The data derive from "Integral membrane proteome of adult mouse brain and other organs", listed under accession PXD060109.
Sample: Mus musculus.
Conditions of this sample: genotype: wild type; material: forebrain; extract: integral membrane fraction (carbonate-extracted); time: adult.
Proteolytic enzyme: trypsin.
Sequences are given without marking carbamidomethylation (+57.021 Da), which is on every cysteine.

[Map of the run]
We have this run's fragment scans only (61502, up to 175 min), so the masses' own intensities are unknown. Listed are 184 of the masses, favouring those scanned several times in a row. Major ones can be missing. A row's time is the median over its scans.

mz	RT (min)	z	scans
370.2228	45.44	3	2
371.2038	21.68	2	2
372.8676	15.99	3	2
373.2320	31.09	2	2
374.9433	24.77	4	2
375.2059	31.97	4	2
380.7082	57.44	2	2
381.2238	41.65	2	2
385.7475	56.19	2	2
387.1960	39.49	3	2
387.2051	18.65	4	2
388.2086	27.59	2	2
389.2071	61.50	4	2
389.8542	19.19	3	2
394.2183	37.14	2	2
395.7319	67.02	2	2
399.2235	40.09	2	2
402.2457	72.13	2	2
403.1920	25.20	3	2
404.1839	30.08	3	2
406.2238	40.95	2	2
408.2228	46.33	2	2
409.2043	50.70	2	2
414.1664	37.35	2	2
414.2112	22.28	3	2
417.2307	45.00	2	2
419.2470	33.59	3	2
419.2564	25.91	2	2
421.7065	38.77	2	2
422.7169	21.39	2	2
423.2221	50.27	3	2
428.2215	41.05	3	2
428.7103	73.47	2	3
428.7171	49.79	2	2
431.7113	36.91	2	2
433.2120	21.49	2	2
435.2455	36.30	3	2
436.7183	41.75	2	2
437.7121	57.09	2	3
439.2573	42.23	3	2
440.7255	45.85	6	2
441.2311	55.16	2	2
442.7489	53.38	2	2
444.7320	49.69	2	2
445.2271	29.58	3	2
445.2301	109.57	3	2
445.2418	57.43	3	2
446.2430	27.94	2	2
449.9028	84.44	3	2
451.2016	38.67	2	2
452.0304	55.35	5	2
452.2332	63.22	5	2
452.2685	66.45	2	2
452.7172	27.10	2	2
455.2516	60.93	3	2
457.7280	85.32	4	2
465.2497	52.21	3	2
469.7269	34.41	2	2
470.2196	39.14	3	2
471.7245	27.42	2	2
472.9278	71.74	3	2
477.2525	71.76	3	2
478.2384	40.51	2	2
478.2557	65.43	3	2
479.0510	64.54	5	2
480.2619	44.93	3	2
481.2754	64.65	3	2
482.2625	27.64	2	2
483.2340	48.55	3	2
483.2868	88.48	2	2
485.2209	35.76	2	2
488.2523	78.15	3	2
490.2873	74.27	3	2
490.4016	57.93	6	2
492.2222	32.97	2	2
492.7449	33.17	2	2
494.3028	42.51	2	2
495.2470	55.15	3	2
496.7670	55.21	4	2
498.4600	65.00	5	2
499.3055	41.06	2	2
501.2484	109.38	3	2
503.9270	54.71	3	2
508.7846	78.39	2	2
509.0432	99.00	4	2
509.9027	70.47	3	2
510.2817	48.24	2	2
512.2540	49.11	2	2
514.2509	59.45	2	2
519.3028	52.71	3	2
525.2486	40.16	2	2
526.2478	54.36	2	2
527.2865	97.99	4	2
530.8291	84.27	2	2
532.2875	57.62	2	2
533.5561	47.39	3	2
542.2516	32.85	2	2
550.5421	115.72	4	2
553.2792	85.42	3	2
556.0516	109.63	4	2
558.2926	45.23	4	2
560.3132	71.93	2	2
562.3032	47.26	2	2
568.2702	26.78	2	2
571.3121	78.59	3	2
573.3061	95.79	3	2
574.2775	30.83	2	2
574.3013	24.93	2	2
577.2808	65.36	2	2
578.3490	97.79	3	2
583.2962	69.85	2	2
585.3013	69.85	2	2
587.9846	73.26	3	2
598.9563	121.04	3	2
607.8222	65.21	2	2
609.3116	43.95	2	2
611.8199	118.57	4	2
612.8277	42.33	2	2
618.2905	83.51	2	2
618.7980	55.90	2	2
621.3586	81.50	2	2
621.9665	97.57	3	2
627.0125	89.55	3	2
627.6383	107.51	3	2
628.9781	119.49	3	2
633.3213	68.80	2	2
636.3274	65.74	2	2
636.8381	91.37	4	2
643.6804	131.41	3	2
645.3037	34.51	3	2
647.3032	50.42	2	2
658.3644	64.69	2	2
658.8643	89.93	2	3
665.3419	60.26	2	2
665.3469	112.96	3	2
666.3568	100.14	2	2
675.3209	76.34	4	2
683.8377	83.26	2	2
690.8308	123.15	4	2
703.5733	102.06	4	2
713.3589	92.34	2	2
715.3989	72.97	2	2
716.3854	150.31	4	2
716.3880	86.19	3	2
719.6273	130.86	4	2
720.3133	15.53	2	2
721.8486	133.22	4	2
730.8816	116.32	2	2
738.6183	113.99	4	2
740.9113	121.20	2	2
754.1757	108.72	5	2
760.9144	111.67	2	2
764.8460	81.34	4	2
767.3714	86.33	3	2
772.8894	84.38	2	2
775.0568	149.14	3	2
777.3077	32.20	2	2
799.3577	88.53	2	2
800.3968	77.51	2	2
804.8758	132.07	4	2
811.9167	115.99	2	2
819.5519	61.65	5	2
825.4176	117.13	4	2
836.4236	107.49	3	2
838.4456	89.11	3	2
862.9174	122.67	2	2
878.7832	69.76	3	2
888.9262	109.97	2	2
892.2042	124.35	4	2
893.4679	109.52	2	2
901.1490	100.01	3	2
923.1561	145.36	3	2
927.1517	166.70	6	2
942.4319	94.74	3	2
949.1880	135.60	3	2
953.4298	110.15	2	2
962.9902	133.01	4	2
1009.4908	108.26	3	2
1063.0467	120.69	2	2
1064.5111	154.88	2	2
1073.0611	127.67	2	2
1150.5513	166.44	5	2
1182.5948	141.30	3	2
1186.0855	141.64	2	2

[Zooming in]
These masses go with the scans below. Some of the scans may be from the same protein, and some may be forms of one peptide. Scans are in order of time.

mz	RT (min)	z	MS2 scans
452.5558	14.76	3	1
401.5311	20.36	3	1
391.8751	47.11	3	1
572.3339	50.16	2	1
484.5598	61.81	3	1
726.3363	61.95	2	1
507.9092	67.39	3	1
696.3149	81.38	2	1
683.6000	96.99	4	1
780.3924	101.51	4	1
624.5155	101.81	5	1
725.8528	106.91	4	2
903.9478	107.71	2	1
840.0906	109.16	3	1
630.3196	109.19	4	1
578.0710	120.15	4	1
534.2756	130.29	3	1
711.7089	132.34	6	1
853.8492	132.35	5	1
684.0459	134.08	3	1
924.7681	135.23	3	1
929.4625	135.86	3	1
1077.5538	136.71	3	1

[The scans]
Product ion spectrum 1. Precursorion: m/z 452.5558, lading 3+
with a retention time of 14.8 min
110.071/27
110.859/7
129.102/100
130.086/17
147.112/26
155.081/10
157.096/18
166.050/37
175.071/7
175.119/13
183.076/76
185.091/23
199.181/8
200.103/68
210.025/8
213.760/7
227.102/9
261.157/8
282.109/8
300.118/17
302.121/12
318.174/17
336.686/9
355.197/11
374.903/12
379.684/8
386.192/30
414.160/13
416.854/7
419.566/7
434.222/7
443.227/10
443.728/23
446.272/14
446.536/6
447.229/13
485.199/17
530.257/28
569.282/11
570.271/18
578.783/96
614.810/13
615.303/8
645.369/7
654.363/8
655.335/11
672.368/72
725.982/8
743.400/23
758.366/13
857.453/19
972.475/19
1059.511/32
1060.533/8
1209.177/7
Putative IDs:
* AQPSDNAPEKGNK (almost certain)
Protein: Myc box-dependent-interacting protein 1 (Bin1, O08539)
Explained peaks: 129.102 y1-H2O; 130.086 y1-NH3; 147.112 y1; 157.096 internal-PS-CO; 183.076 b2-NH3; 185.091 internal-PS; 200.103 b2; 227.102 internal-PE; 261.157 y2; 282.109 internal-PSD-H2O; 300.118 internal-PSD; 318.174 y3; 336.686 y6 2+; 355.197 internal-PEK; 386.192 y11 3+; 414.160 internal-PSDN; 446.272 y4; 485.199 internal-PSDNA; 530.257 y10 2+; 570.271 y11-NH3 2+; 578.783 y11 2+; 654.363 y6-H2O; 655.335 y6-NH3; 672.368 y6; 743.400 y7; 857.453 y8; 972.475 y9; 1059.511 y10

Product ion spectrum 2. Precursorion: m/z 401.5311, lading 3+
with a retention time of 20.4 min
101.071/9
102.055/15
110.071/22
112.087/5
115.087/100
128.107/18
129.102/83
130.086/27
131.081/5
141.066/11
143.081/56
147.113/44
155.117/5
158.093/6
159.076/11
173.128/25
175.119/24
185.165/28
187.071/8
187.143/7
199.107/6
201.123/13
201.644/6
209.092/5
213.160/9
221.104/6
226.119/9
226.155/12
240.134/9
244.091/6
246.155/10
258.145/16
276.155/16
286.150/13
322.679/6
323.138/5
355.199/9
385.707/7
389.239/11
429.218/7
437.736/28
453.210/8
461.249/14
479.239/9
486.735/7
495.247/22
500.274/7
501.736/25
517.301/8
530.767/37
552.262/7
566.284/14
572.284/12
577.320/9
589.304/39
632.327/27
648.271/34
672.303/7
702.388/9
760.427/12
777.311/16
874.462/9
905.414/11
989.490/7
Putative IDs: no peptide assigned

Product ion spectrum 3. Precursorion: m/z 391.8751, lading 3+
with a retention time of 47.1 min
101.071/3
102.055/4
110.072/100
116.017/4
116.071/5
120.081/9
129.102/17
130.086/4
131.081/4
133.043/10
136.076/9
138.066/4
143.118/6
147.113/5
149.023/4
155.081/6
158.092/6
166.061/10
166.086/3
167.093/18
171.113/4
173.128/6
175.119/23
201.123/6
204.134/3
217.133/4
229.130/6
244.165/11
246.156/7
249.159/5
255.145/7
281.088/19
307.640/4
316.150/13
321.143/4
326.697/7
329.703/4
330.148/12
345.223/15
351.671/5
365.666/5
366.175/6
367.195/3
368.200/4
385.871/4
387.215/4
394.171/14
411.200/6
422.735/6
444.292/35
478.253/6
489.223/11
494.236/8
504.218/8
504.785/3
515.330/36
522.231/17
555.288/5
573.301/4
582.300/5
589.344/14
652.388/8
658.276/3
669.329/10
Putative IDs:
* (+27.99)-HDLQHAVVAR (highly likely)
Protein: Contactin-associated protein-like 2 (Cntnap2, Q9CPW0)
Explained peaks: 101.071 immonium Q; 110.072 immonium H; 138.066 a1; 143.118 internal-AV-CO; 158.092 y1-NH3; 166.061 b1; 171.113 internal-AV; 175.119 y1; 229.130 y2-NH3; 246.156 y2; 281.088 b2; 321.143 b5-H2O 2+; 326.697 y6 2+; 330.148 b5 2+; 345.223 y3; 365.666 b6 2+; 366.175 a3; 385.871 prec-H2O 3+; 394.171 b3; 444.292 y4; 494.236 a4; 504.218 b4-H2O; 504.785 y9 2+; 515.330 y5; 522.231 b4; 652.388 y6

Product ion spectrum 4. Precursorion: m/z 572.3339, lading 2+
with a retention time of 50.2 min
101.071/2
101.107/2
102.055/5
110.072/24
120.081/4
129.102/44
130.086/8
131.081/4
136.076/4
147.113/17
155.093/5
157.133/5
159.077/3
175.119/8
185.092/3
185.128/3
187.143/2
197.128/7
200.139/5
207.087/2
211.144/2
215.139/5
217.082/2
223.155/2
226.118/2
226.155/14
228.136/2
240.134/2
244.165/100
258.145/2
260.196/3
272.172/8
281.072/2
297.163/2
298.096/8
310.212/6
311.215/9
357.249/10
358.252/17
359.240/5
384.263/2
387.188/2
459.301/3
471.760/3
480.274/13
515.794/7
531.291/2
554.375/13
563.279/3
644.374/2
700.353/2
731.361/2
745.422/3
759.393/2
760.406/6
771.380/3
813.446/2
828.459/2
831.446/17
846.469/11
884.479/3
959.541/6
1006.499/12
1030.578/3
Putative IDs:
* IAKAEEELIK (almost certain)
Protein: a variant or close relative of Myc box-dependent-interacting protein 1 (Bin1, O08539)
Explained peaks: 101.107 immonium K; 102.055 immonium E; 129.102 y1-H2O; 130.086 y1-NH3; 147.113 y1; 157.133 a2; 185.128 b2; 260.196 y2; 384.263 b4; 471.760 y8-NH3 2+; 480.274 y8 2+; 515.794 y9 2+; 760.406 y6; 771.380 b7; 831.446 y7; 884.479 b8; 959.541 y8; 1030.578 y9
Another precursor seems to contribute: HCTTLGDALR, charge 2, m/z 572.28; its peaks: 175.119 y1; 298.096 b2; 359.240 y3; 531.291 y5; 644.374 y6; 745.422 y7; 846.469 y8; 1006.499 y9

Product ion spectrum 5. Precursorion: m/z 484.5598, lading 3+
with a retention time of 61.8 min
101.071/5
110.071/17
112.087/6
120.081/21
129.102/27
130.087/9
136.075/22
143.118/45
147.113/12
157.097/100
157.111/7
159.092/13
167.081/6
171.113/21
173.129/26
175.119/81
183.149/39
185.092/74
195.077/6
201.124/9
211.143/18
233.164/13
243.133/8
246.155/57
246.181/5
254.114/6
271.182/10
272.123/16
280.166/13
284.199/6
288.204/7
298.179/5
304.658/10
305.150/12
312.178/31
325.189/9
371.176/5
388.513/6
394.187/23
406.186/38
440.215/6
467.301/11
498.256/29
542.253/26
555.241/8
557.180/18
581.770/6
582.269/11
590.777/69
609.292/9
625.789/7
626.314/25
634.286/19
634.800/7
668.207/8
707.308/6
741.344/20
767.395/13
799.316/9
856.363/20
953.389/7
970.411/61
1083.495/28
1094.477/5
Putative IDs:
* SPSPLNDDQWHR (almost certain)
Protein: Contactin-associated protein-like 2 (Cntnap2, Q9CPW0)
Explained peaks: 101.071 immonium Q; 110.071 immonium H; 112.087 immonium R-NH3; 157.097 a2; 159.092 immonium W; 167.081 b2-H2O; 175.119 y1; 183.149 internal-PL-CO; 185.092 b2; 211.143 internal-PL; 254.114 b3-H2O; 272.123 b3; 305.150 y4-NH3 2+; 312.178 y2; 325.189 internal-PLN; 371.176 y5 2+; 394.187 y9 3+; 440.215 internal-PLND; 498.256 y3; 542.253 y8 2+; 555.241 internal-PLNDD; 581.770 y9-H2O 2+; 582.269 y9-NH3 2+; 590.777 y9 2+; 609.292 y4-NH3; 626.314 y4; 741.344 y5; 856.363 y6; 953.389 y7-NH3; 970.411 y7; 1083.495 y8

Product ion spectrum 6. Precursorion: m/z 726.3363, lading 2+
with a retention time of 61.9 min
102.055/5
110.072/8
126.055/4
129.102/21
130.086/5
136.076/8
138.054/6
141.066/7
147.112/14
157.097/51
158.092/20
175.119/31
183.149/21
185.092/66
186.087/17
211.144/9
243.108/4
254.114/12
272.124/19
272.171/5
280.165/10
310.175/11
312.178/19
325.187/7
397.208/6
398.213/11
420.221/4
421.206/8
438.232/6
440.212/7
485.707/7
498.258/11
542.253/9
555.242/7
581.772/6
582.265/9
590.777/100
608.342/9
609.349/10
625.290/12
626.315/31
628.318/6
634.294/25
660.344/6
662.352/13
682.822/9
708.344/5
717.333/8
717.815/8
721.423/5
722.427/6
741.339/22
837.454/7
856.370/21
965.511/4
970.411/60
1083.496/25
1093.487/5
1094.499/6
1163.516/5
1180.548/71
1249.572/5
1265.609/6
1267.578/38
Same neutral mass as scan 5, in a different charge state and at about the same time. Recurring here: scan 5's y3, y4, y5, y6, y7, y8, y8 2+ and y9 2+.
Putative IDs:
* SPSPLNDDQWHR (almost certain)
Protein: Contactin-associated protein-like 2 (Cntnap2, Q9CPW0)
Explained peaks: 110.072 immonium H; 157.097 a2; 158.092 y1-NH3; 175.119 y1; 183.149 internal-PL-CO; 185.092 b2; 211.144 internal-PL; 254.114 b3-H2O; 272.124 b3; 312.178 y2; 325.187 internal-PLN; 440.212 internal-PLND; 485.707 y7 2+; 498.258 y3; 542.253 y8 2+; 555.242 internal-PLNDD; 581.772 y9-H2O 2+; 582.265 y9-NH3 2+; 590.777 y9 2+; 625.290 y10-H2O 2+; 626.315 y4; 634.294 y10 2+; 682.822 y11 2+; 717.333 prec-H2O 2+; 741.339 y5; 856.370 y6; 970.411 y7; 1083.496 y8; 1163.516 y9-NH3; 1180.548 y9; 1249.572 y10-H2O; 1267.578 y10
Another precursor seems to contribute: NAGNEQDLGIQYK, charge 2, m/z 725.35; its peaks: 147.112 y1; 186.087 b2; 243.108 b3; 310.175 y2; 438.232 y3; 608.342 y5; 721.423 y6

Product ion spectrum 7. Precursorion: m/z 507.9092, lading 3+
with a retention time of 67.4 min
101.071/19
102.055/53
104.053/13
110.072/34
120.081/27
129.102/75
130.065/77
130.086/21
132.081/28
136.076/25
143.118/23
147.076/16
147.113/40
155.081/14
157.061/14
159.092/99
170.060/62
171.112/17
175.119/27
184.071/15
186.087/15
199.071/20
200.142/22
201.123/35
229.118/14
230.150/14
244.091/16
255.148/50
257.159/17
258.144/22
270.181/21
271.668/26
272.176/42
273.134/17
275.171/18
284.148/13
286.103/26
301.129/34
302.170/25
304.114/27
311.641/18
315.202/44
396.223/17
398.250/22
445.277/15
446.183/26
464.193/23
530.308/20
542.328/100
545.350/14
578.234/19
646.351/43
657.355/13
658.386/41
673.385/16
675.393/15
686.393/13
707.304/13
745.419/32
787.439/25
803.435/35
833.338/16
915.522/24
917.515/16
Putative IDs:
* HYYWGGSEPGIQK (almost certain)
Protein: Contactin-associated protein-like 2 (Cntnap2, Q9CPW0)
Explained peaks: 101.071 immonium Q; 102.055 immonium E; 110.072 immonium H; 129.102 y1-H2O; 130.086 y1-NH3; 136.076 immonium Y; 147.113 y1; 159.092 immonium W; 257.159 y2-H2O; 258.144 y2-NH3; 271.668 y5 2+; 273.134 a2; 275.171 y2; 301.129 b2; 396.223 internal-PGIQ; 445.277 y4; 446.183 b3-H2O; 464.193 b3; 542.328 y5; 833.338 b7-H2O

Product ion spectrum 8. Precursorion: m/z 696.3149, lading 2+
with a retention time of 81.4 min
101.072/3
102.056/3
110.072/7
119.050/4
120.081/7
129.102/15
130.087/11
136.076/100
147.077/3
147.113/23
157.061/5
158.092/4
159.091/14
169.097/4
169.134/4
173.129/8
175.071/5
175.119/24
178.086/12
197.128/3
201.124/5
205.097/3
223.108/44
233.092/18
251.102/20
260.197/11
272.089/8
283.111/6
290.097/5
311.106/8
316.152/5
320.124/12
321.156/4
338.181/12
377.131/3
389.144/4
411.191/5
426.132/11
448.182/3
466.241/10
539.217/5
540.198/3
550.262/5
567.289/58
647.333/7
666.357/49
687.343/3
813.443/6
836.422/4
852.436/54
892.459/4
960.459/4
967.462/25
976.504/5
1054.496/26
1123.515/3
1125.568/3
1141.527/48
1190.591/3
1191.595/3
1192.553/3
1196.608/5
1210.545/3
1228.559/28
Putative IDs:
* YSSSDWVTQYR (almost certain)
Protein: Contactin-associated protein-like 2 (Cntnap2, Q9CPW0)
Explained peaks: 101.072 immonium Q; 136.076 immonium Y; 147.077 internal-SS-CO; 157.061 internal-SS-H2O; 158.092 y1-NH3; 159.091 immonium W; 173.129 internal-VT-CO; 175.071 internal-SS; 175.119 y1; 201.124 internal-VT; 223.108 a2; 233.092 b2-H2O; 251.102 b2; 272.089 internal-SSD-H2O; 290.097 internal-SSD; 320.124 b3-H2O; 321.156 y2-NH3; 338.181 y2; 377.131 internal-SSSD; 389.144 internal-SDW; 466.241 y3; 540.198 b5; 550.262 y4-NH3; 567.289 y4; 666.357 y5; 852.436 y6; 967.462 y7; 1054.496 y8; 1123.515 y9-H2O; 1141.527 y9; 1210.545 y10-H2O; 1228.559 y10

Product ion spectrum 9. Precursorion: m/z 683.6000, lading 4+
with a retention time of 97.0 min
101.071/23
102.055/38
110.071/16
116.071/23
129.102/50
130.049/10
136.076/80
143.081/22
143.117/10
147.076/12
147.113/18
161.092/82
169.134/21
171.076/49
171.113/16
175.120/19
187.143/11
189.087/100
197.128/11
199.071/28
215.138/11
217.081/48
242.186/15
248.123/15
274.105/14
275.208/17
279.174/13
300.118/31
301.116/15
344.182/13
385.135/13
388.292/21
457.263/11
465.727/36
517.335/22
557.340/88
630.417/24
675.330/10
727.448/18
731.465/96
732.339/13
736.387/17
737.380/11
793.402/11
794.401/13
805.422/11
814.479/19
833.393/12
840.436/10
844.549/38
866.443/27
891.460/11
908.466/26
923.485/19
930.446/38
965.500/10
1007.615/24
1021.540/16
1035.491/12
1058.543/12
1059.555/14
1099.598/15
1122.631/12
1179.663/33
Putative IDs:
* TSESEGVLLHGEGQQGDYITLELKK (almost certain)
Protein: Contactin-associated protein-like 2 (Cntnap2, Q9CPW0)
Explained peaks: 101.071 immonium Q; 102.055 immonium E; 110.071 immonium H; 129.102 y1-H2O; 136.076 immonium Y; 147.113 y1; 161.092 a2; 171.076 b2-H2O; 187.143 internal-IT-CO; 189.087 b2; 197.128 internal-IT-H2O; 199.071 internal-SE-H2O; 215.138 internal-IT; 217.081 internal-SE; 242.186 internal-LK; 274.105 internal-SEG; 275.208 y2; 300.118 b3-H2O; 301.116 internal-QGD; 344.182 internal-TLE; 388.292 y3; 457.263 internal-ITLE; 517.335 y4; 630.417 y5; 731.465 y6; 805.422 y22 3+; 844.549 y7; 908.466 y16 2+; 1007.615 y8; 1021.540 y18 2+; 1099.598 y20 2+; 1122.631 y9; 1179.663 y10
Another precursor seems to contribute: APHYPGIGPVDESGIPTAIR, charge 3, m/z 683.02; its peaks: 175.120 y1; 557.340 y5; 727.448 y7; 793.402 b8; 814.479 y8; 1058.543 y10

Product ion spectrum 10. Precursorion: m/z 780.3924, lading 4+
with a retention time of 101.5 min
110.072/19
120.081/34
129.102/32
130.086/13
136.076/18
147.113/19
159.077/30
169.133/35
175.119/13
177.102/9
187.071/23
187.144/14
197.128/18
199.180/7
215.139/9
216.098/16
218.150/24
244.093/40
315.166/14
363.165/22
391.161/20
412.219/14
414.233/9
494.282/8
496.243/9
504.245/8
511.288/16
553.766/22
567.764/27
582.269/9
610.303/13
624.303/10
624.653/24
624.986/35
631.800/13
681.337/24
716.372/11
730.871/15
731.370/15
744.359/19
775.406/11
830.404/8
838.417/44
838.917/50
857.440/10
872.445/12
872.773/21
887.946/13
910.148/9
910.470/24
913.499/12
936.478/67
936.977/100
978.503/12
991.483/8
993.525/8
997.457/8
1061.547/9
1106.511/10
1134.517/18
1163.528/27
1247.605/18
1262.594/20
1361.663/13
Putative IDs:
* DAGFLSYKDHLPVSQVVVGDTDRQGSEAK (almost certain)
Protein: Contactin-associated protein-like 2 (Cntnap2, Q9CPW0)
Explained peaks: 110.072 immonium H; 120.081 immonium F; 129.102 y1-H2O; 130.086 y1-NH3; 136.076 immonium Y; 147.113 y1; 159.077 a2; 169.133 internal-PV-CO; 187.071 b2; 197.128 internal-PV; 216.098 a3; 218.150 y2; 244.093 b3; 315.166 internal-VSQ; 363.165 a4; 391.161 b4; 412.219 internal-PVSQ; 414.233 internal-VSQV; 496.243 y9 2+; 504.245 b5; 511.288 internal-PVSQV; 567.764 b10 2+; 582.269 y11 2+; 624.303 b11 2+; 624.653 y18 3+; 624.986 y18 3+ isotope; 631.800 y12 2+; 681.337 y13 2+; 730.871 y14 2+; 731.370 y14 2+ isotope; 775.406 y7; 838.417 y16 2+; 838.917 y16 2+ isotope; 872.445 y24 3+; 872.773 y24 3+ isotope; 887.946 y17 2+; 936.478 y18 2+; 936.977 y18 2+ isotope; 978.503 b18 2+; 991.483 y9; 997.457 b9; 1061.547 y20 2+; 1106.511 y10; 1134.517 b10; 1163.528 y11; 1247.605 b11; 1262.594 y12; 1361.663 y13

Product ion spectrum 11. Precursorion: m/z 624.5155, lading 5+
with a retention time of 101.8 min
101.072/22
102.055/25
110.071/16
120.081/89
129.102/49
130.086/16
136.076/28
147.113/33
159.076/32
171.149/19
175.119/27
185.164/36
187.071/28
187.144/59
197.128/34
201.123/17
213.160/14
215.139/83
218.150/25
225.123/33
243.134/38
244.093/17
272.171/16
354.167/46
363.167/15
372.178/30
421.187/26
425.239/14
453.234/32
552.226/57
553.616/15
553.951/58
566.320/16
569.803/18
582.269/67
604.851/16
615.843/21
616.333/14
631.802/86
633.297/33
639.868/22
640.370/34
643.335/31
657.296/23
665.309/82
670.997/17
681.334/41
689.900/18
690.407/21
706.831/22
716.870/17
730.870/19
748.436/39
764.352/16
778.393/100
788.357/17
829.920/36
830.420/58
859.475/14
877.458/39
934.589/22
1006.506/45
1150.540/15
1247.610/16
The same neutral mass as scan 10, in a different charge state and at about the same time. Recurring here: scan 10's b3, b11, y1, y2, y11 2+, y12 2+, y13 2+ and y14 2+.
Putative IDs:
* DAGFLSYKDHLPVSQVVVGDTDRQGSEAK (highly likely)
Protein: Contactin-associated protein-like 2 (Cntnap2, Q9CPW0)
Explained peaks: 101.072 immonium Q; 102.055 immonium E; 110.071 immonium H; 120.081 immonium F; 129.102 y1-H2O; 130.086 y1-NH3; 136.076 immonium Y; 147.113 y1; 159.076 a2; 187.071 b2; 201.123 y2-NH3; 218.150 y2; 244.093 b3; 553.616 b15 3+; 582.269 y11 2+; 631.802 y12 2+; 681.334 y13 2+; 730.870 y14 2+; 829.920 b15 2+; 830.420 b15 2+ isotope; 1247.610 b11

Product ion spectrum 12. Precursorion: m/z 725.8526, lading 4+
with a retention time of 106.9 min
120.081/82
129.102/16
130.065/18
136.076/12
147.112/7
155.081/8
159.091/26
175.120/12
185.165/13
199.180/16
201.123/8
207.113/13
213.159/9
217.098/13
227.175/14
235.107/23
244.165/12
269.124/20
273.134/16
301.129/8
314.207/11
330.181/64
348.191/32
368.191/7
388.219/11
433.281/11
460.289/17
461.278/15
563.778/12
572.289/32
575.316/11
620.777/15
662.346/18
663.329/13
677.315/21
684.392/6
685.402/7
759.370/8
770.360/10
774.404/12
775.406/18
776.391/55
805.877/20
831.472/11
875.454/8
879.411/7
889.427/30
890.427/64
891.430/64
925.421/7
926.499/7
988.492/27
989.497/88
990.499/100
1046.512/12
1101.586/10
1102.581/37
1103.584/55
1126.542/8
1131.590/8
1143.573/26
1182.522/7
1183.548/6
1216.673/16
Putative IDs:
* NWKPYHQDGNIWAFPGNVNSDSVVR (almost certain)
Protein: a variant or close relative of Contactin-associated protein-like 2 (Cntnap2, Q9CPW0)
Explained peaks: 120.081 immonium F; 136.076 immonium Y; 159.091 immonium W; 175.120 y1; 269.124 internal-PGN; 273.134 a2; 301.129 b2; 368.191 internal-PGNV; 460.289 y4; 563.778 y11-NH3 2+; 572.289 y11 2+; 575.316 y5; 620.777 b10 2+; 662.346 y6; 677.315 b11 2+; 759.370 y7-NH3; 770.360 b12 2+; 776.391 y7; 805.877 b13 2+; 875.454 y8; 879.411 b14 2+; 989.497 y9; 990.499 y9 isotope; 1046.512 y10; 1126.542 y11-NH3; 1143.573 y11
Another precursor seems to contribute: FSLLVDSQLDSPK, charge 2, m/z 724.88; its peaks: 147.112 y1; 235.107 b2; 244.165 y2; 348.191 b3; 461.278 b4; 889.427 y8; 988.492 y9

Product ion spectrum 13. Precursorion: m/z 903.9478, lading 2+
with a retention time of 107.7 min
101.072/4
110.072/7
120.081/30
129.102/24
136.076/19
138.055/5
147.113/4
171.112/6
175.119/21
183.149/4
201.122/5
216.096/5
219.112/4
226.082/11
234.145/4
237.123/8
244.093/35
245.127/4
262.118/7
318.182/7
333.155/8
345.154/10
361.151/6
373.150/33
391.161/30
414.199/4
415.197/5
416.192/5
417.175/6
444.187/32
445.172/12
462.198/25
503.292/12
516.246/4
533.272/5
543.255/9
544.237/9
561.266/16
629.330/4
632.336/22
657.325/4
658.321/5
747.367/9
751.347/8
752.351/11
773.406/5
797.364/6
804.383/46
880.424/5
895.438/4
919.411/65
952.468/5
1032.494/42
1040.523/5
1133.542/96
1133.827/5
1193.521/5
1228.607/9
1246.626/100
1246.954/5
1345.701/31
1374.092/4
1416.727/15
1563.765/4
Putative IDs:
* ENFAVLTIDGDEASAVR (almost certain)
Protein: Contactin-associated protein-like 2 (Cntnap2, Q9CPW0)
Explained peaks: 120.081 immonium F; 171.112 internal-AV; 175.119 y1; 216.096 a2; 219.112 internal-FA; 226.082 b2-H2O; 244.093 b2; 262.118 internal-NF; 318.182 internal-FAV; 333.155 internal-NFA; 373.150 b3-H2O; 391.161 b3; 444.187 b4-H2O; 445.172 b4-NH3; 462.198 b4; 503.292 y5; 533.272 a5; 543.255 b5-H2O; 544.237 b5-NH3; 561.266 b5; 632.336 y6; 657.325 b6-NH3; 747.367 y7; 773.406 y15-H2O 2+; 804.383 y8; 895.438 prec-NH3 2+; 919.411 y9; 1032.494 y10; 1133.542 y11; 1228.607 y12-H2O; 1246.626 y12; 1345.701 y13; 1416.727 y14

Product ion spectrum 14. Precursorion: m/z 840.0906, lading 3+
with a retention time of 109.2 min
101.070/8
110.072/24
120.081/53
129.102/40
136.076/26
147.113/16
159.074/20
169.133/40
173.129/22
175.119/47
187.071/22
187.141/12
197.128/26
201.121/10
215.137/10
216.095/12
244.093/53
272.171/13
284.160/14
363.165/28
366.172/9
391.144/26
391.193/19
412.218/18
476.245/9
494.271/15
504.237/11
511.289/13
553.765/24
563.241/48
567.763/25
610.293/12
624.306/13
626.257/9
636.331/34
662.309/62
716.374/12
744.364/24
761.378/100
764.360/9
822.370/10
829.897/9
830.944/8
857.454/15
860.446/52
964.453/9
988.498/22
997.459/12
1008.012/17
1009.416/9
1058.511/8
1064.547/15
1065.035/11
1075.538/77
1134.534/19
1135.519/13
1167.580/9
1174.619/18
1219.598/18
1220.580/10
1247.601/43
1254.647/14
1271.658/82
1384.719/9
Against scan 10, the neutral mass is about 600.29 Da lighter. Recurring here: scan 10's b2, b3, b9, b10 2+, b11 and b11 2+. Shifted by that mass: scan 10's y7 to 175.119 (y1 here), y9 to 391.193 (y3 here), y11 to 563.241 (y5 here), y12 to 662.309 (y6 here), y13 to 761.378 (y7 here).
Putative IDs:
* DAGFLSYKDHLPVSQVVVGDTDR (almost certain)
Protein: Contactin-associated protein-like 2 (Cntnap2, Q9CPW0)
Explained peaks: 101.070 immonium Q; 110.072 immonium H; 120.081 immonium F; 136.076 immonium Y; 159.074 a2; 169.133 internal-PV-CO; 173.129 internal-LS-CO; 175.119 y1; 187.071 b2; 197.128 internal-PV; 201.121 internal-LS; 216.095 a3; 244.093 b3; 284.160 internal-PVS; 391.193 y3; 412.218 internal-PVSQ; 494.271 internal-KDHL; 511.289 internal-PVSQV; 563.241 y5; 567.763 b10 2+; 624.306 b11 2+; 636.331 y12 2+; 662.309 y6; 761.378 y7; 860.446 y8; 988.498 y9; 997.459 b9; 1008.012 y18 2+; 1058.511 y10-NH3; 1064.547 b20 2+; 1075.538 y10; 1247.601 b11; 1271.658 y12

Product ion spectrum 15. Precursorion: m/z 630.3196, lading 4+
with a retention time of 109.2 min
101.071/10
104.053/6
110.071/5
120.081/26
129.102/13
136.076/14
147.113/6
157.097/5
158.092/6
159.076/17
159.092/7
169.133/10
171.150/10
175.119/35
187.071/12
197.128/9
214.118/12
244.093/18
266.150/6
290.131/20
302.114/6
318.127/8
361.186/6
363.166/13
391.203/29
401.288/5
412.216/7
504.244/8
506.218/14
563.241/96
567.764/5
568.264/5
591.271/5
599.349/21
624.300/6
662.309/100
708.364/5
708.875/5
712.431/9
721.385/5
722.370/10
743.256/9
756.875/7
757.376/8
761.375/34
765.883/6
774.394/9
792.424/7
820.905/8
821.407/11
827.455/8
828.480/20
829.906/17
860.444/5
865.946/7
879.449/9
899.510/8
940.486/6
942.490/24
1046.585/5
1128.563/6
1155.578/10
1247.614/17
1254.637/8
Same neutral mass as scan 14, in a different charge state and at about the same time. Recurring here: scan 14's b10 2+, b11, b11 2+, y1, y5, y6, y7 and y8.
Putative IDs:
* DAGFLSYKDHLPVSQVVVGDTDR (almost certain)
Protein: Contactin-associated protein-like 2 (Cntnap2, Q9CPW0)
Explained peaks: 101.071 immonium Q; 110.071 immonium H; 120.081 immonium F; 129.102 internal-VG-CO; 136.076 immonium Y; 157.097 internal-VG; 158.092 y1-NH3; 159.076 a2; 169.133 internal-PV-CO; 175.119 y1; 187.071 b2; 197.128 internal-PV; 244.093 b3; 412.216 internal-PVSQ; 504.244 b5; 506.218 y4; 563.241 y5; 567.764 b10 2+; 568.264 b10 2+ isotope; 591.271 b6; 624.300 b11 2+; 662.309 y6; 722.370 b13 2+; 756.875 b14-H2O 2+; 757.376 b14-NH3 2+; 761.375 y7; 765.883 b14 2+; 820.905 b15-H2O 2+; 821.407 b15-NH3 2+; 829.906 b15 2+; 860.444 y8; 879.449 b16 2+; 1247.614 b11; 1254.637 y12-NH3
Another precursor seems to contribute: MWDDLPEVVR, charge 2, m/z 630.31; its peaks: 318.127 b2; 599.349 y5; 712.431 y6; 827.455 y7; 942.490 y8; 1128.563 y9

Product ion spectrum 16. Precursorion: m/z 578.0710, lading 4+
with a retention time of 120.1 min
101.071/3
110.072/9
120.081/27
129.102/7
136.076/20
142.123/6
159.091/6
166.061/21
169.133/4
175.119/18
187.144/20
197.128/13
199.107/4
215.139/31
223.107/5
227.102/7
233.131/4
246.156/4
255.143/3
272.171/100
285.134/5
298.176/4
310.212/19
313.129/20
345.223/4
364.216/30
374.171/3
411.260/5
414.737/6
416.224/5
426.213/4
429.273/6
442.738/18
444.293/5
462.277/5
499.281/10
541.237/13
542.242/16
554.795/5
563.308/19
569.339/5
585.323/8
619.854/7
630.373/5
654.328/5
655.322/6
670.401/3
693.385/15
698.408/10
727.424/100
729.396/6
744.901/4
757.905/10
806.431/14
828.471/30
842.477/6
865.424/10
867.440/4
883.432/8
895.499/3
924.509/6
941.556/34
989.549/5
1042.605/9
Putative IDs:
* KEDLVLPEFLQLPSQRPGSR (almost certain)
Protein: Regulator of G-protein signaling 14 (Rgs14, P97492)
Explained peaks: 101.071 immonium Q; 120.081 immonium F; 175.119 y1; 298.176 internal-LPS; 310.212 internal-VLP; 374.171 internal-PEF; 416.224 y4; 442.738 y8 2+; 499.281 y9 2+; 554.795 y10-NH3 2+; 563.308 y10 2+; 585.323 b5; 619.854 y11 2+; 693.385 y12 2+; 698.408 b6; 757.905 y13 2+; 806.431 y14 2+; 867.440 y8-NH3; 924.509 b8

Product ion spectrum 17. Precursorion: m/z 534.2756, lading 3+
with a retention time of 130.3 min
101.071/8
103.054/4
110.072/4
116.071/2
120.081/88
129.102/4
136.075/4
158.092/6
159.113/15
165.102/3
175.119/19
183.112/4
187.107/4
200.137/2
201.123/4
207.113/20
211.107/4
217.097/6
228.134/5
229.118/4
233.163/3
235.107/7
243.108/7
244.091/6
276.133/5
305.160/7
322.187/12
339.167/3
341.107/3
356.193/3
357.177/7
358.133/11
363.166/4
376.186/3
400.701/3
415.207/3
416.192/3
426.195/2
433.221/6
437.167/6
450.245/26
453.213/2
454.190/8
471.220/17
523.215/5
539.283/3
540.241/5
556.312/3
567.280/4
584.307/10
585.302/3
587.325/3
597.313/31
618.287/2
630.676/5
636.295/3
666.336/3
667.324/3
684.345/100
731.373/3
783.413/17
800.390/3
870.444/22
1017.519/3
Putative IDs:
* LNQDLFSVSFQFR (almost certain)
Protein: Contactin-associated protein-like 2 (Cntnap2, Q9CPW0)
Explained peaks: 101.071 immonium Q; 120.081 immonium F; 158.092 y1-NH3; 159.113 internal-SV-CO; 175.119 y1; 187.107 internal-SV; 200.137 a2; 201.123 internal-DL-CO; 207.113 internal-FS-CO; 211.107 b2-NH3; 217.097 internal-FS-H2O; 228.134 b2; 229.118 internal-DL; 235.107 internal-FS; 243.108 internal-NQ; 244.091 internal-QD; 276.133 internal-FQ; 305.160 y2-NH3; 322.187 y2; 339.167 b3-NH3; 356.193 b3; 357.177 internal-QDL; 358.133 internal-NQD; 363.166 internal-SFQ; 376.186 internal-DLF; 433.221 y3-NH3; 450.245 y3; 453.213 b4-H2O; 454.190 b4-NH3; 471.220 b4; 556.312 a5; 567.280 b5-NH3; 584.307 b5; 597.313 y4; 666.336 y5-H2O; 667.324 y5-NH3; 684.345 y5; 731.373 b6; 783.413 y6; 800.390 b7-H2O; 870.444 y7; 1017.519 y8

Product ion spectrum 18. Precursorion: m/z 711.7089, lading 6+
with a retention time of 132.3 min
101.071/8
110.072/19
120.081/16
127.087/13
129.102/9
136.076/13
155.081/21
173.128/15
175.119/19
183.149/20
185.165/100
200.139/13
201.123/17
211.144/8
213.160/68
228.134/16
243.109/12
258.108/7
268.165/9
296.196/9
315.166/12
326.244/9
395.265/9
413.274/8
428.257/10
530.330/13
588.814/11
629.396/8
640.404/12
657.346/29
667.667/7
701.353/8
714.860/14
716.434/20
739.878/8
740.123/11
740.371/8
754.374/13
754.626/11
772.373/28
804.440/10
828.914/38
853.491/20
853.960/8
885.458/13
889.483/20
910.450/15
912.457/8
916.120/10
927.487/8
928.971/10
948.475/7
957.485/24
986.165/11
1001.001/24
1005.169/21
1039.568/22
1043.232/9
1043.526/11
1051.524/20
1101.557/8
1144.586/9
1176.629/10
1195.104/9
Putative IDs:
* LVLSLNLGSNQLGPIYGHTSVTSGSLLDDHHWHSVLIER (almost certain)
Protein: Contactin-associated protein-like 2 (Cntnap2, Q9CPW0)
Explained peaks: 101.071 immonium Q; 110.072 immonium H; 127.087 internal-GP-CO; 136.076 immonium Y; 155.081 internal-GP; 173.128 internal-LS-CO; 175.119 y1; 183.149 internal-PI-CO; 185.165 a2; 200.139 internal-LN-CO; 201.123 internal-LS; 211.144 internal-PI; 213.160 b2; 228.134 internal-LN; 243.109 internal-NQ; 268.165 internal-LGP; 315.166 internal-SLN; 326.244 b3; 395.265 b4-H2O; 413.274 b4; 530.330 y4; 588.814 y9 2+; 629.396 y5; 640.404 b6; 657.346 y10 2+; 667.667 y17 3+; 701.353 y18 3+; 714.860 y11 2+; 716.434 y6; 772.373 y12 2+; 828.914 y13 2+; 853.491 y7; 885.458 y14 2+; 916.120 y24 3+; 928.971 y15 2+; 948.475 y16-H2O 2+; 957.485 y16 2+; 986.165 y26 3+; 1001.001 y17 2+; 1005.169 y27 3+; 1039.568 y8; 1051.524 y18 2+; 1144.586 y20 2+; 1176.629 y9; 1195.104 y21 2+

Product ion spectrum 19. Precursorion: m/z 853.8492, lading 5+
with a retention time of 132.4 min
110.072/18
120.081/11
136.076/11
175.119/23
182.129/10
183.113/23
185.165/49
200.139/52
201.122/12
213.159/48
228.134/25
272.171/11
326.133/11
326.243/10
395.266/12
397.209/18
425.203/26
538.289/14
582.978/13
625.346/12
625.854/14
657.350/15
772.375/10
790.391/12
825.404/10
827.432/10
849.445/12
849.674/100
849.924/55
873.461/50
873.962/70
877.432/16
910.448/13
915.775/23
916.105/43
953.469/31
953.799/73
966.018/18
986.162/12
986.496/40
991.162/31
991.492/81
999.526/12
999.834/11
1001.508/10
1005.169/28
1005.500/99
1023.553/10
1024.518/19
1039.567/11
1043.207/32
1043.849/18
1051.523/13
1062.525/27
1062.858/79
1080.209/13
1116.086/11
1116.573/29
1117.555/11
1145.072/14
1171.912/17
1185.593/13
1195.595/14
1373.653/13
Same neutral mass as scan 18, in a different charge state and at about the same time. Recurring here: that scan's y1, y8, y10 2+, y12 2+, y18 2+, y24 3+, y26 3+ and y27 3+.
Putative IDs:
* LVLSLNLGSNQLGPIYGHTSVTSGSLLDDHHWHSVLIER (highly likely)
Protein: Contactin-associated protein-like 2 (Cntnap2, Q9CPW0)
Explained peaks: 110.072 immonium H; 136.076 immonium Y; 175.119 y1; 185.165 a2; 213.159 b2; 326.243 b3; 395.266 b4-H2O; 657.350 y10 2+; 772.375 y12 2+; 916.105 y24 3+; 953.799 y25 3+; 986.162 y26 3+; 1005.169 y27 3+; 1039.567 y8; 1051.523 y18 2+; 1373.653 y24 2+

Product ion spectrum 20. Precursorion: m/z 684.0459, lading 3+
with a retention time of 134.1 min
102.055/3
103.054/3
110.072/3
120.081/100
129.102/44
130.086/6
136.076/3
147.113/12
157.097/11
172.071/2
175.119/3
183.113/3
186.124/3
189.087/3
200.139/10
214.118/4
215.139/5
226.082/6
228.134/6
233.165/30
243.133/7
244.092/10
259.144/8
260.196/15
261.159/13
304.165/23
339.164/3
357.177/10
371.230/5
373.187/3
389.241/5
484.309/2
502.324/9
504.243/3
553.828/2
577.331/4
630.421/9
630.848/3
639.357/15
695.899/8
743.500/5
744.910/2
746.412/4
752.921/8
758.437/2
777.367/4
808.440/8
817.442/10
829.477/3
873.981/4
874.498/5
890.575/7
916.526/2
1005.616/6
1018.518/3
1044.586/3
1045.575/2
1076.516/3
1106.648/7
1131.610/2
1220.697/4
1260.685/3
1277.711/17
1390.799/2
Putative IDs:
* GVFLENLGNTDFIKLELK (almost certain)
Protein: Contactin-associated protein-like 2 (Cntnap2, Q9CPW0)
Explained peaks: 102.055 immonium E; 120.081 immonium F; 129.102 a2; 130.086 y1-NH3; 147.113 y1; 157.097 b2; 172.071 internal-GN; 200.139 internal-NL-CO; 215.139 internal-LE-CO; 226.082 internal-EN-H2O; 228.134 internal-NL; 233.165 internal-FL-CO; 243.133 internal-LE; 244.092 internal-EN; 260.196 y2; 261.159 internal-FL; 304.165 b3; 339.164 internal-LEN-H2O; 357.177 internal-LEN; 371.230 y3-H2O; 389.241 y3; 484.309 y4-H2O; 502.324 y4; 504.243 internal-FLEN; 553.828 y9 2+; 630.421 y5; 630.848 y11-NH3 2+; 639.357 y11 2+; 695.899 y12 2+; 743.500 y6; 752.921 y13 2+; 808.440 y14-H2O 2+; 817.442 y14 2+; 873.981 y15 2+; 890.575 y7; 1106.648 y9; 1220.697 y10; 1260.685 y11-NH3; 1277.711 y11; 1390.799 y12

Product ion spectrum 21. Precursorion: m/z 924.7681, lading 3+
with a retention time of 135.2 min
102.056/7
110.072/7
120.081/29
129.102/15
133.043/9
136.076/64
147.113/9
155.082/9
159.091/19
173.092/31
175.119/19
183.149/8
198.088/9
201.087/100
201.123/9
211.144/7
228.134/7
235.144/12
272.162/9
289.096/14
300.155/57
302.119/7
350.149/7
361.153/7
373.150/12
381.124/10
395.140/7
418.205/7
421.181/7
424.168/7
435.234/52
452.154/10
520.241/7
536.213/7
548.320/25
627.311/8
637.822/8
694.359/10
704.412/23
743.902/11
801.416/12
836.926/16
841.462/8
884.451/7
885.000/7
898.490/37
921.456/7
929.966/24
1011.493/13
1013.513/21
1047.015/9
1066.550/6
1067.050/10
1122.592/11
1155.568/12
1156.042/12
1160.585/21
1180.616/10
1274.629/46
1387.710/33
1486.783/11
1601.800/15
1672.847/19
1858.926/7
Putative IDs:
* AEVYGCAYWADVINFDGHGVLPYR (almost certain)
Protein: Contactin-associated protein-like 2 (Cntnap2, Q9CPW0)
Explained peaks: 102.056 immonium E; 110.072 immonium H; 120.081 immonium F; 133.043 immonium C(cam); 136.076 immonium Y; 159.091 immonium W; 173.092 a2; 175.119 y1; 183.149 internal-LP-CO; 201.087 b2; 211.144 internal-LP; 228.134 internal-IN; 272.162 a3; 289.096 internal-GCA; 300.155 b3; 350.149 internal-YW; 373.150 internal-WAD; 381.124 internal-YGC; 395.140 internal-CAY; 418.205 y3-NH3; 435.234 y3; 520.241 b5; 536.213 internal-YWAD; 548.320 y4; 637.822 y11 2+; 694.359 y12 2+; 704.412 y6; 836.926 y15 2+; 841.462 y7; 898.490 y8; 921.456 y16-NH3 2+; 929.966 y16 2+; 1011.493 y17 2+; 1013.513 y9; 1047.015 y18 2+; 1160.585 y10; 1274.629 y11; 1387.710 y12; 1486.783 y13; 1601.800 y14; 1672.847 y15; 1858.926 y16

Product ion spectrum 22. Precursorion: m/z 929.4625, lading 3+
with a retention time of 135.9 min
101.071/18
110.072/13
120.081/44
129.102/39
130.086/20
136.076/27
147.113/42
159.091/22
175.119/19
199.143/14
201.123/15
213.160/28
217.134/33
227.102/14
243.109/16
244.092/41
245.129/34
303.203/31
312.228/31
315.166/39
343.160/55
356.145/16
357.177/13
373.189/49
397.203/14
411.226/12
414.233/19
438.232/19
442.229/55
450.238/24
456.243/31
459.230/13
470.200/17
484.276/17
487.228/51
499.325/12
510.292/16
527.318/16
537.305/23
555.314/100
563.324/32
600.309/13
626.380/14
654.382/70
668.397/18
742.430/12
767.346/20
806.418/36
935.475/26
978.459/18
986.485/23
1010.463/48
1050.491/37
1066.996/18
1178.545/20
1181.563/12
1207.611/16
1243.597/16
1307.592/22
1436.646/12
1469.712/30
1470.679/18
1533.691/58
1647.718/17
Putative IDs:
* AGDVVLVIPFQNPEEQDEGWLM(+15.99)GVK (almost certain)
Protein: Myc box-dependent-interacting protein 1 (Bin1, O08539)
Explained peaks: 101.071 a2; 120.081 immonium F; 129.102 y1-H2O; 130.086 y1-NH3; 147.113 y1; 159.091 immonium W; 199.143 internal-VV; 213.160 internal-VL; 217.134 internal-PF-CO; 227.102 internal-PE; 243.109 internal-QN; 244.092 b3; 245.129 internal-PF; 303.203 y3; 312.228 internal-VVL; 315.166 a4; 343.160 b4; 356.145 internal-PEE; 373.189 internal-PFQ; 414.233 a5; 442.229 b5; 450.238 y4; 459.230 y8-H2O 2+; 487.228 internal-PFQN; 499.325 y5-CH4SO; 527.318 a6; 537.305 b6-H2O; 555.314 b6; 563.324 y5; 654.382 b7; 767.346 y13 2+; 806.418 y7; 935.475 y8; 978.459 y17-CH4SO 2+; 1010.463 y17 2+; 1050.491 y9; 1066.996 y18 2+; 1178.545 y10; 1243.597 y11-CH4SO; 1307.592 y11; 1436.646 y12; 1533.691 y13; 1647.718 y14

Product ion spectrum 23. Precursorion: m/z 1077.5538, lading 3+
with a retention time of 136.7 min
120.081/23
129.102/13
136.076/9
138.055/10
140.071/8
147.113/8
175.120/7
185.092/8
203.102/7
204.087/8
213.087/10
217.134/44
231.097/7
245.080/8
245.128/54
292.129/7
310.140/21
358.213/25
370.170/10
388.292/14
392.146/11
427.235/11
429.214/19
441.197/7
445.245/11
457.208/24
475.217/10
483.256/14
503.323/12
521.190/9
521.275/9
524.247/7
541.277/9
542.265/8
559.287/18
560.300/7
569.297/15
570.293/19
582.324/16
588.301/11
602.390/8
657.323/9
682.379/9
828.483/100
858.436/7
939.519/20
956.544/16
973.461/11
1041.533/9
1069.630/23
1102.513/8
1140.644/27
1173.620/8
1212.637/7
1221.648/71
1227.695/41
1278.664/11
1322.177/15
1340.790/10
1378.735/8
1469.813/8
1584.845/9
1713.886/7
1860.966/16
Putative IDs:
* ETPFLSNPGTNLVFEDEISALQPEVDKLK (almost certain)
Protein: 5'-nucleotidase (Nt5e, Q61503)
Explained peaks: 120.081 immonium F; 129.102 y1-H2O; 147.113 y1; 203.102 a2; 213.087 b2-H2O; 217.134 internal-PF-CO; 231.097 b2; 245.128 internal-PF; 310.140 b3-H2O; 358.213 internal-PFL; 370.170 internal-NPGT; 388.292 y3; 392.146 internal-FED; 441.197 internal-PEVD; 445.245 internal-PFLS; 457.208 b4-H2O; 475.217 b4; 483.256 internal-PGTNL; 503.323 y4; 521.190 internal-FEDE; 559.287 internal-PFLSN; 569.297 internal-PEVDK; 570.293 b5-H2O; 582.324 internal-PGTNLV; 588.301 b5; 602.390 y5; 657.323 b6-H2O; 682.379 internal-PEVDKL; 828.483 y7; 939.519 y8-NH3; 956.544 y8; 1069.630 y9; 1140.644 y10; 1212.637 y22-H2O 2+; 1221.648 y22 2+; 1227.695 y11; 1278.664 y23 2+; 1322.177 y24 2+; 1340.790 y12; 1378.735 y25 2+; 1469.813 y13; 1584.845 y14; 1713.886 y15; 1860.966 y16

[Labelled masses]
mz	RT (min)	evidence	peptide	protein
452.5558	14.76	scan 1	AQPSDNAPEKGNK	Bin1
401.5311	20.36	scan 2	no label	-
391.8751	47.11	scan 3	(+27.99)-HDLQHAVVAR	Cntnap2
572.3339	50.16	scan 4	IAKAEEELIK	a variant or close relative of Bin1
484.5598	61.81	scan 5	SPSPLNDDQWHR	Cntnap2
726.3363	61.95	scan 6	SPSPLNDDQWHR	Cntnap2
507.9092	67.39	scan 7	HYYWGGSEPGIQK	Cntnap2
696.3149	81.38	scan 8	YSSSDWVTQYR	Cntnap2
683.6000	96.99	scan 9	TSESEGVLLHGEGQQGDYITLELKK	Cntnap2
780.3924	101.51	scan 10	DAGFLSYKDHLPVSQVVVGDTDRQGSEAK	Cntnap2
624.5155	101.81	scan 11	DAGFLSYKDHLPVSQVVVGDTDRQGSEAK	Cntnap2
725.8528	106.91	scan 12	NWKPYHQDGNIWAFPGNVNSDSVVR	a variant or close relative of Cntnap2
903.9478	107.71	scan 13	ENFAVLTIDGDEASAVR	Cntnap2
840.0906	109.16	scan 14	DAGFLSYKDHLPVSQVVVGDTDR	Cntnap2
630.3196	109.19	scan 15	DAGFLSYKDHLPVSQVVVGDTDR	Cntnap2
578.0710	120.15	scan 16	KEDLVLPEFLQLPSQRPGSR	Rgs14
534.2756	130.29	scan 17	LNQDLFSVSFQFR	Cntnap2
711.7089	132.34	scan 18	LVLSLNLGSNQLGPIYGHTSVTSGSLLDDHHWHSVLIER	Cntnap2
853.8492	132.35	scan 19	LVLSLNLGSNQLGPIYGHTSVTSGSLLDDHHWHSVLIER	Cntnap2
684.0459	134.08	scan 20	GVFLENLGNTDFIKLELK	Cntnap2
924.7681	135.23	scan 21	AEVYGCAYWADVINFDGHGVLPYR	Cntnap2
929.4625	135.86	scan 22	AGDVVLVIPFQNPEEQDEGWLM(+15.99)GVK	Bin1
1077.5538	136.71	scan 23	ETPFLSNPGTNLVFEDEISALQPEVDKLK	Nt5e

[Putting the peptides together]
- Scans 1, 4 and 22: 3 peptides of Myc box-dependent-interacting protein 1 (Bin1, O08539) or of its close relatives.
- Scans 3, 5, 6, 7, 8, 9, 10, 11, 12, 13, 14, 15, 17, 18, 19, 20 and 21: 13 peptides of Contactin-associated protein-like 2 (Cntnap2, Q9CPW0) or of its close relatives.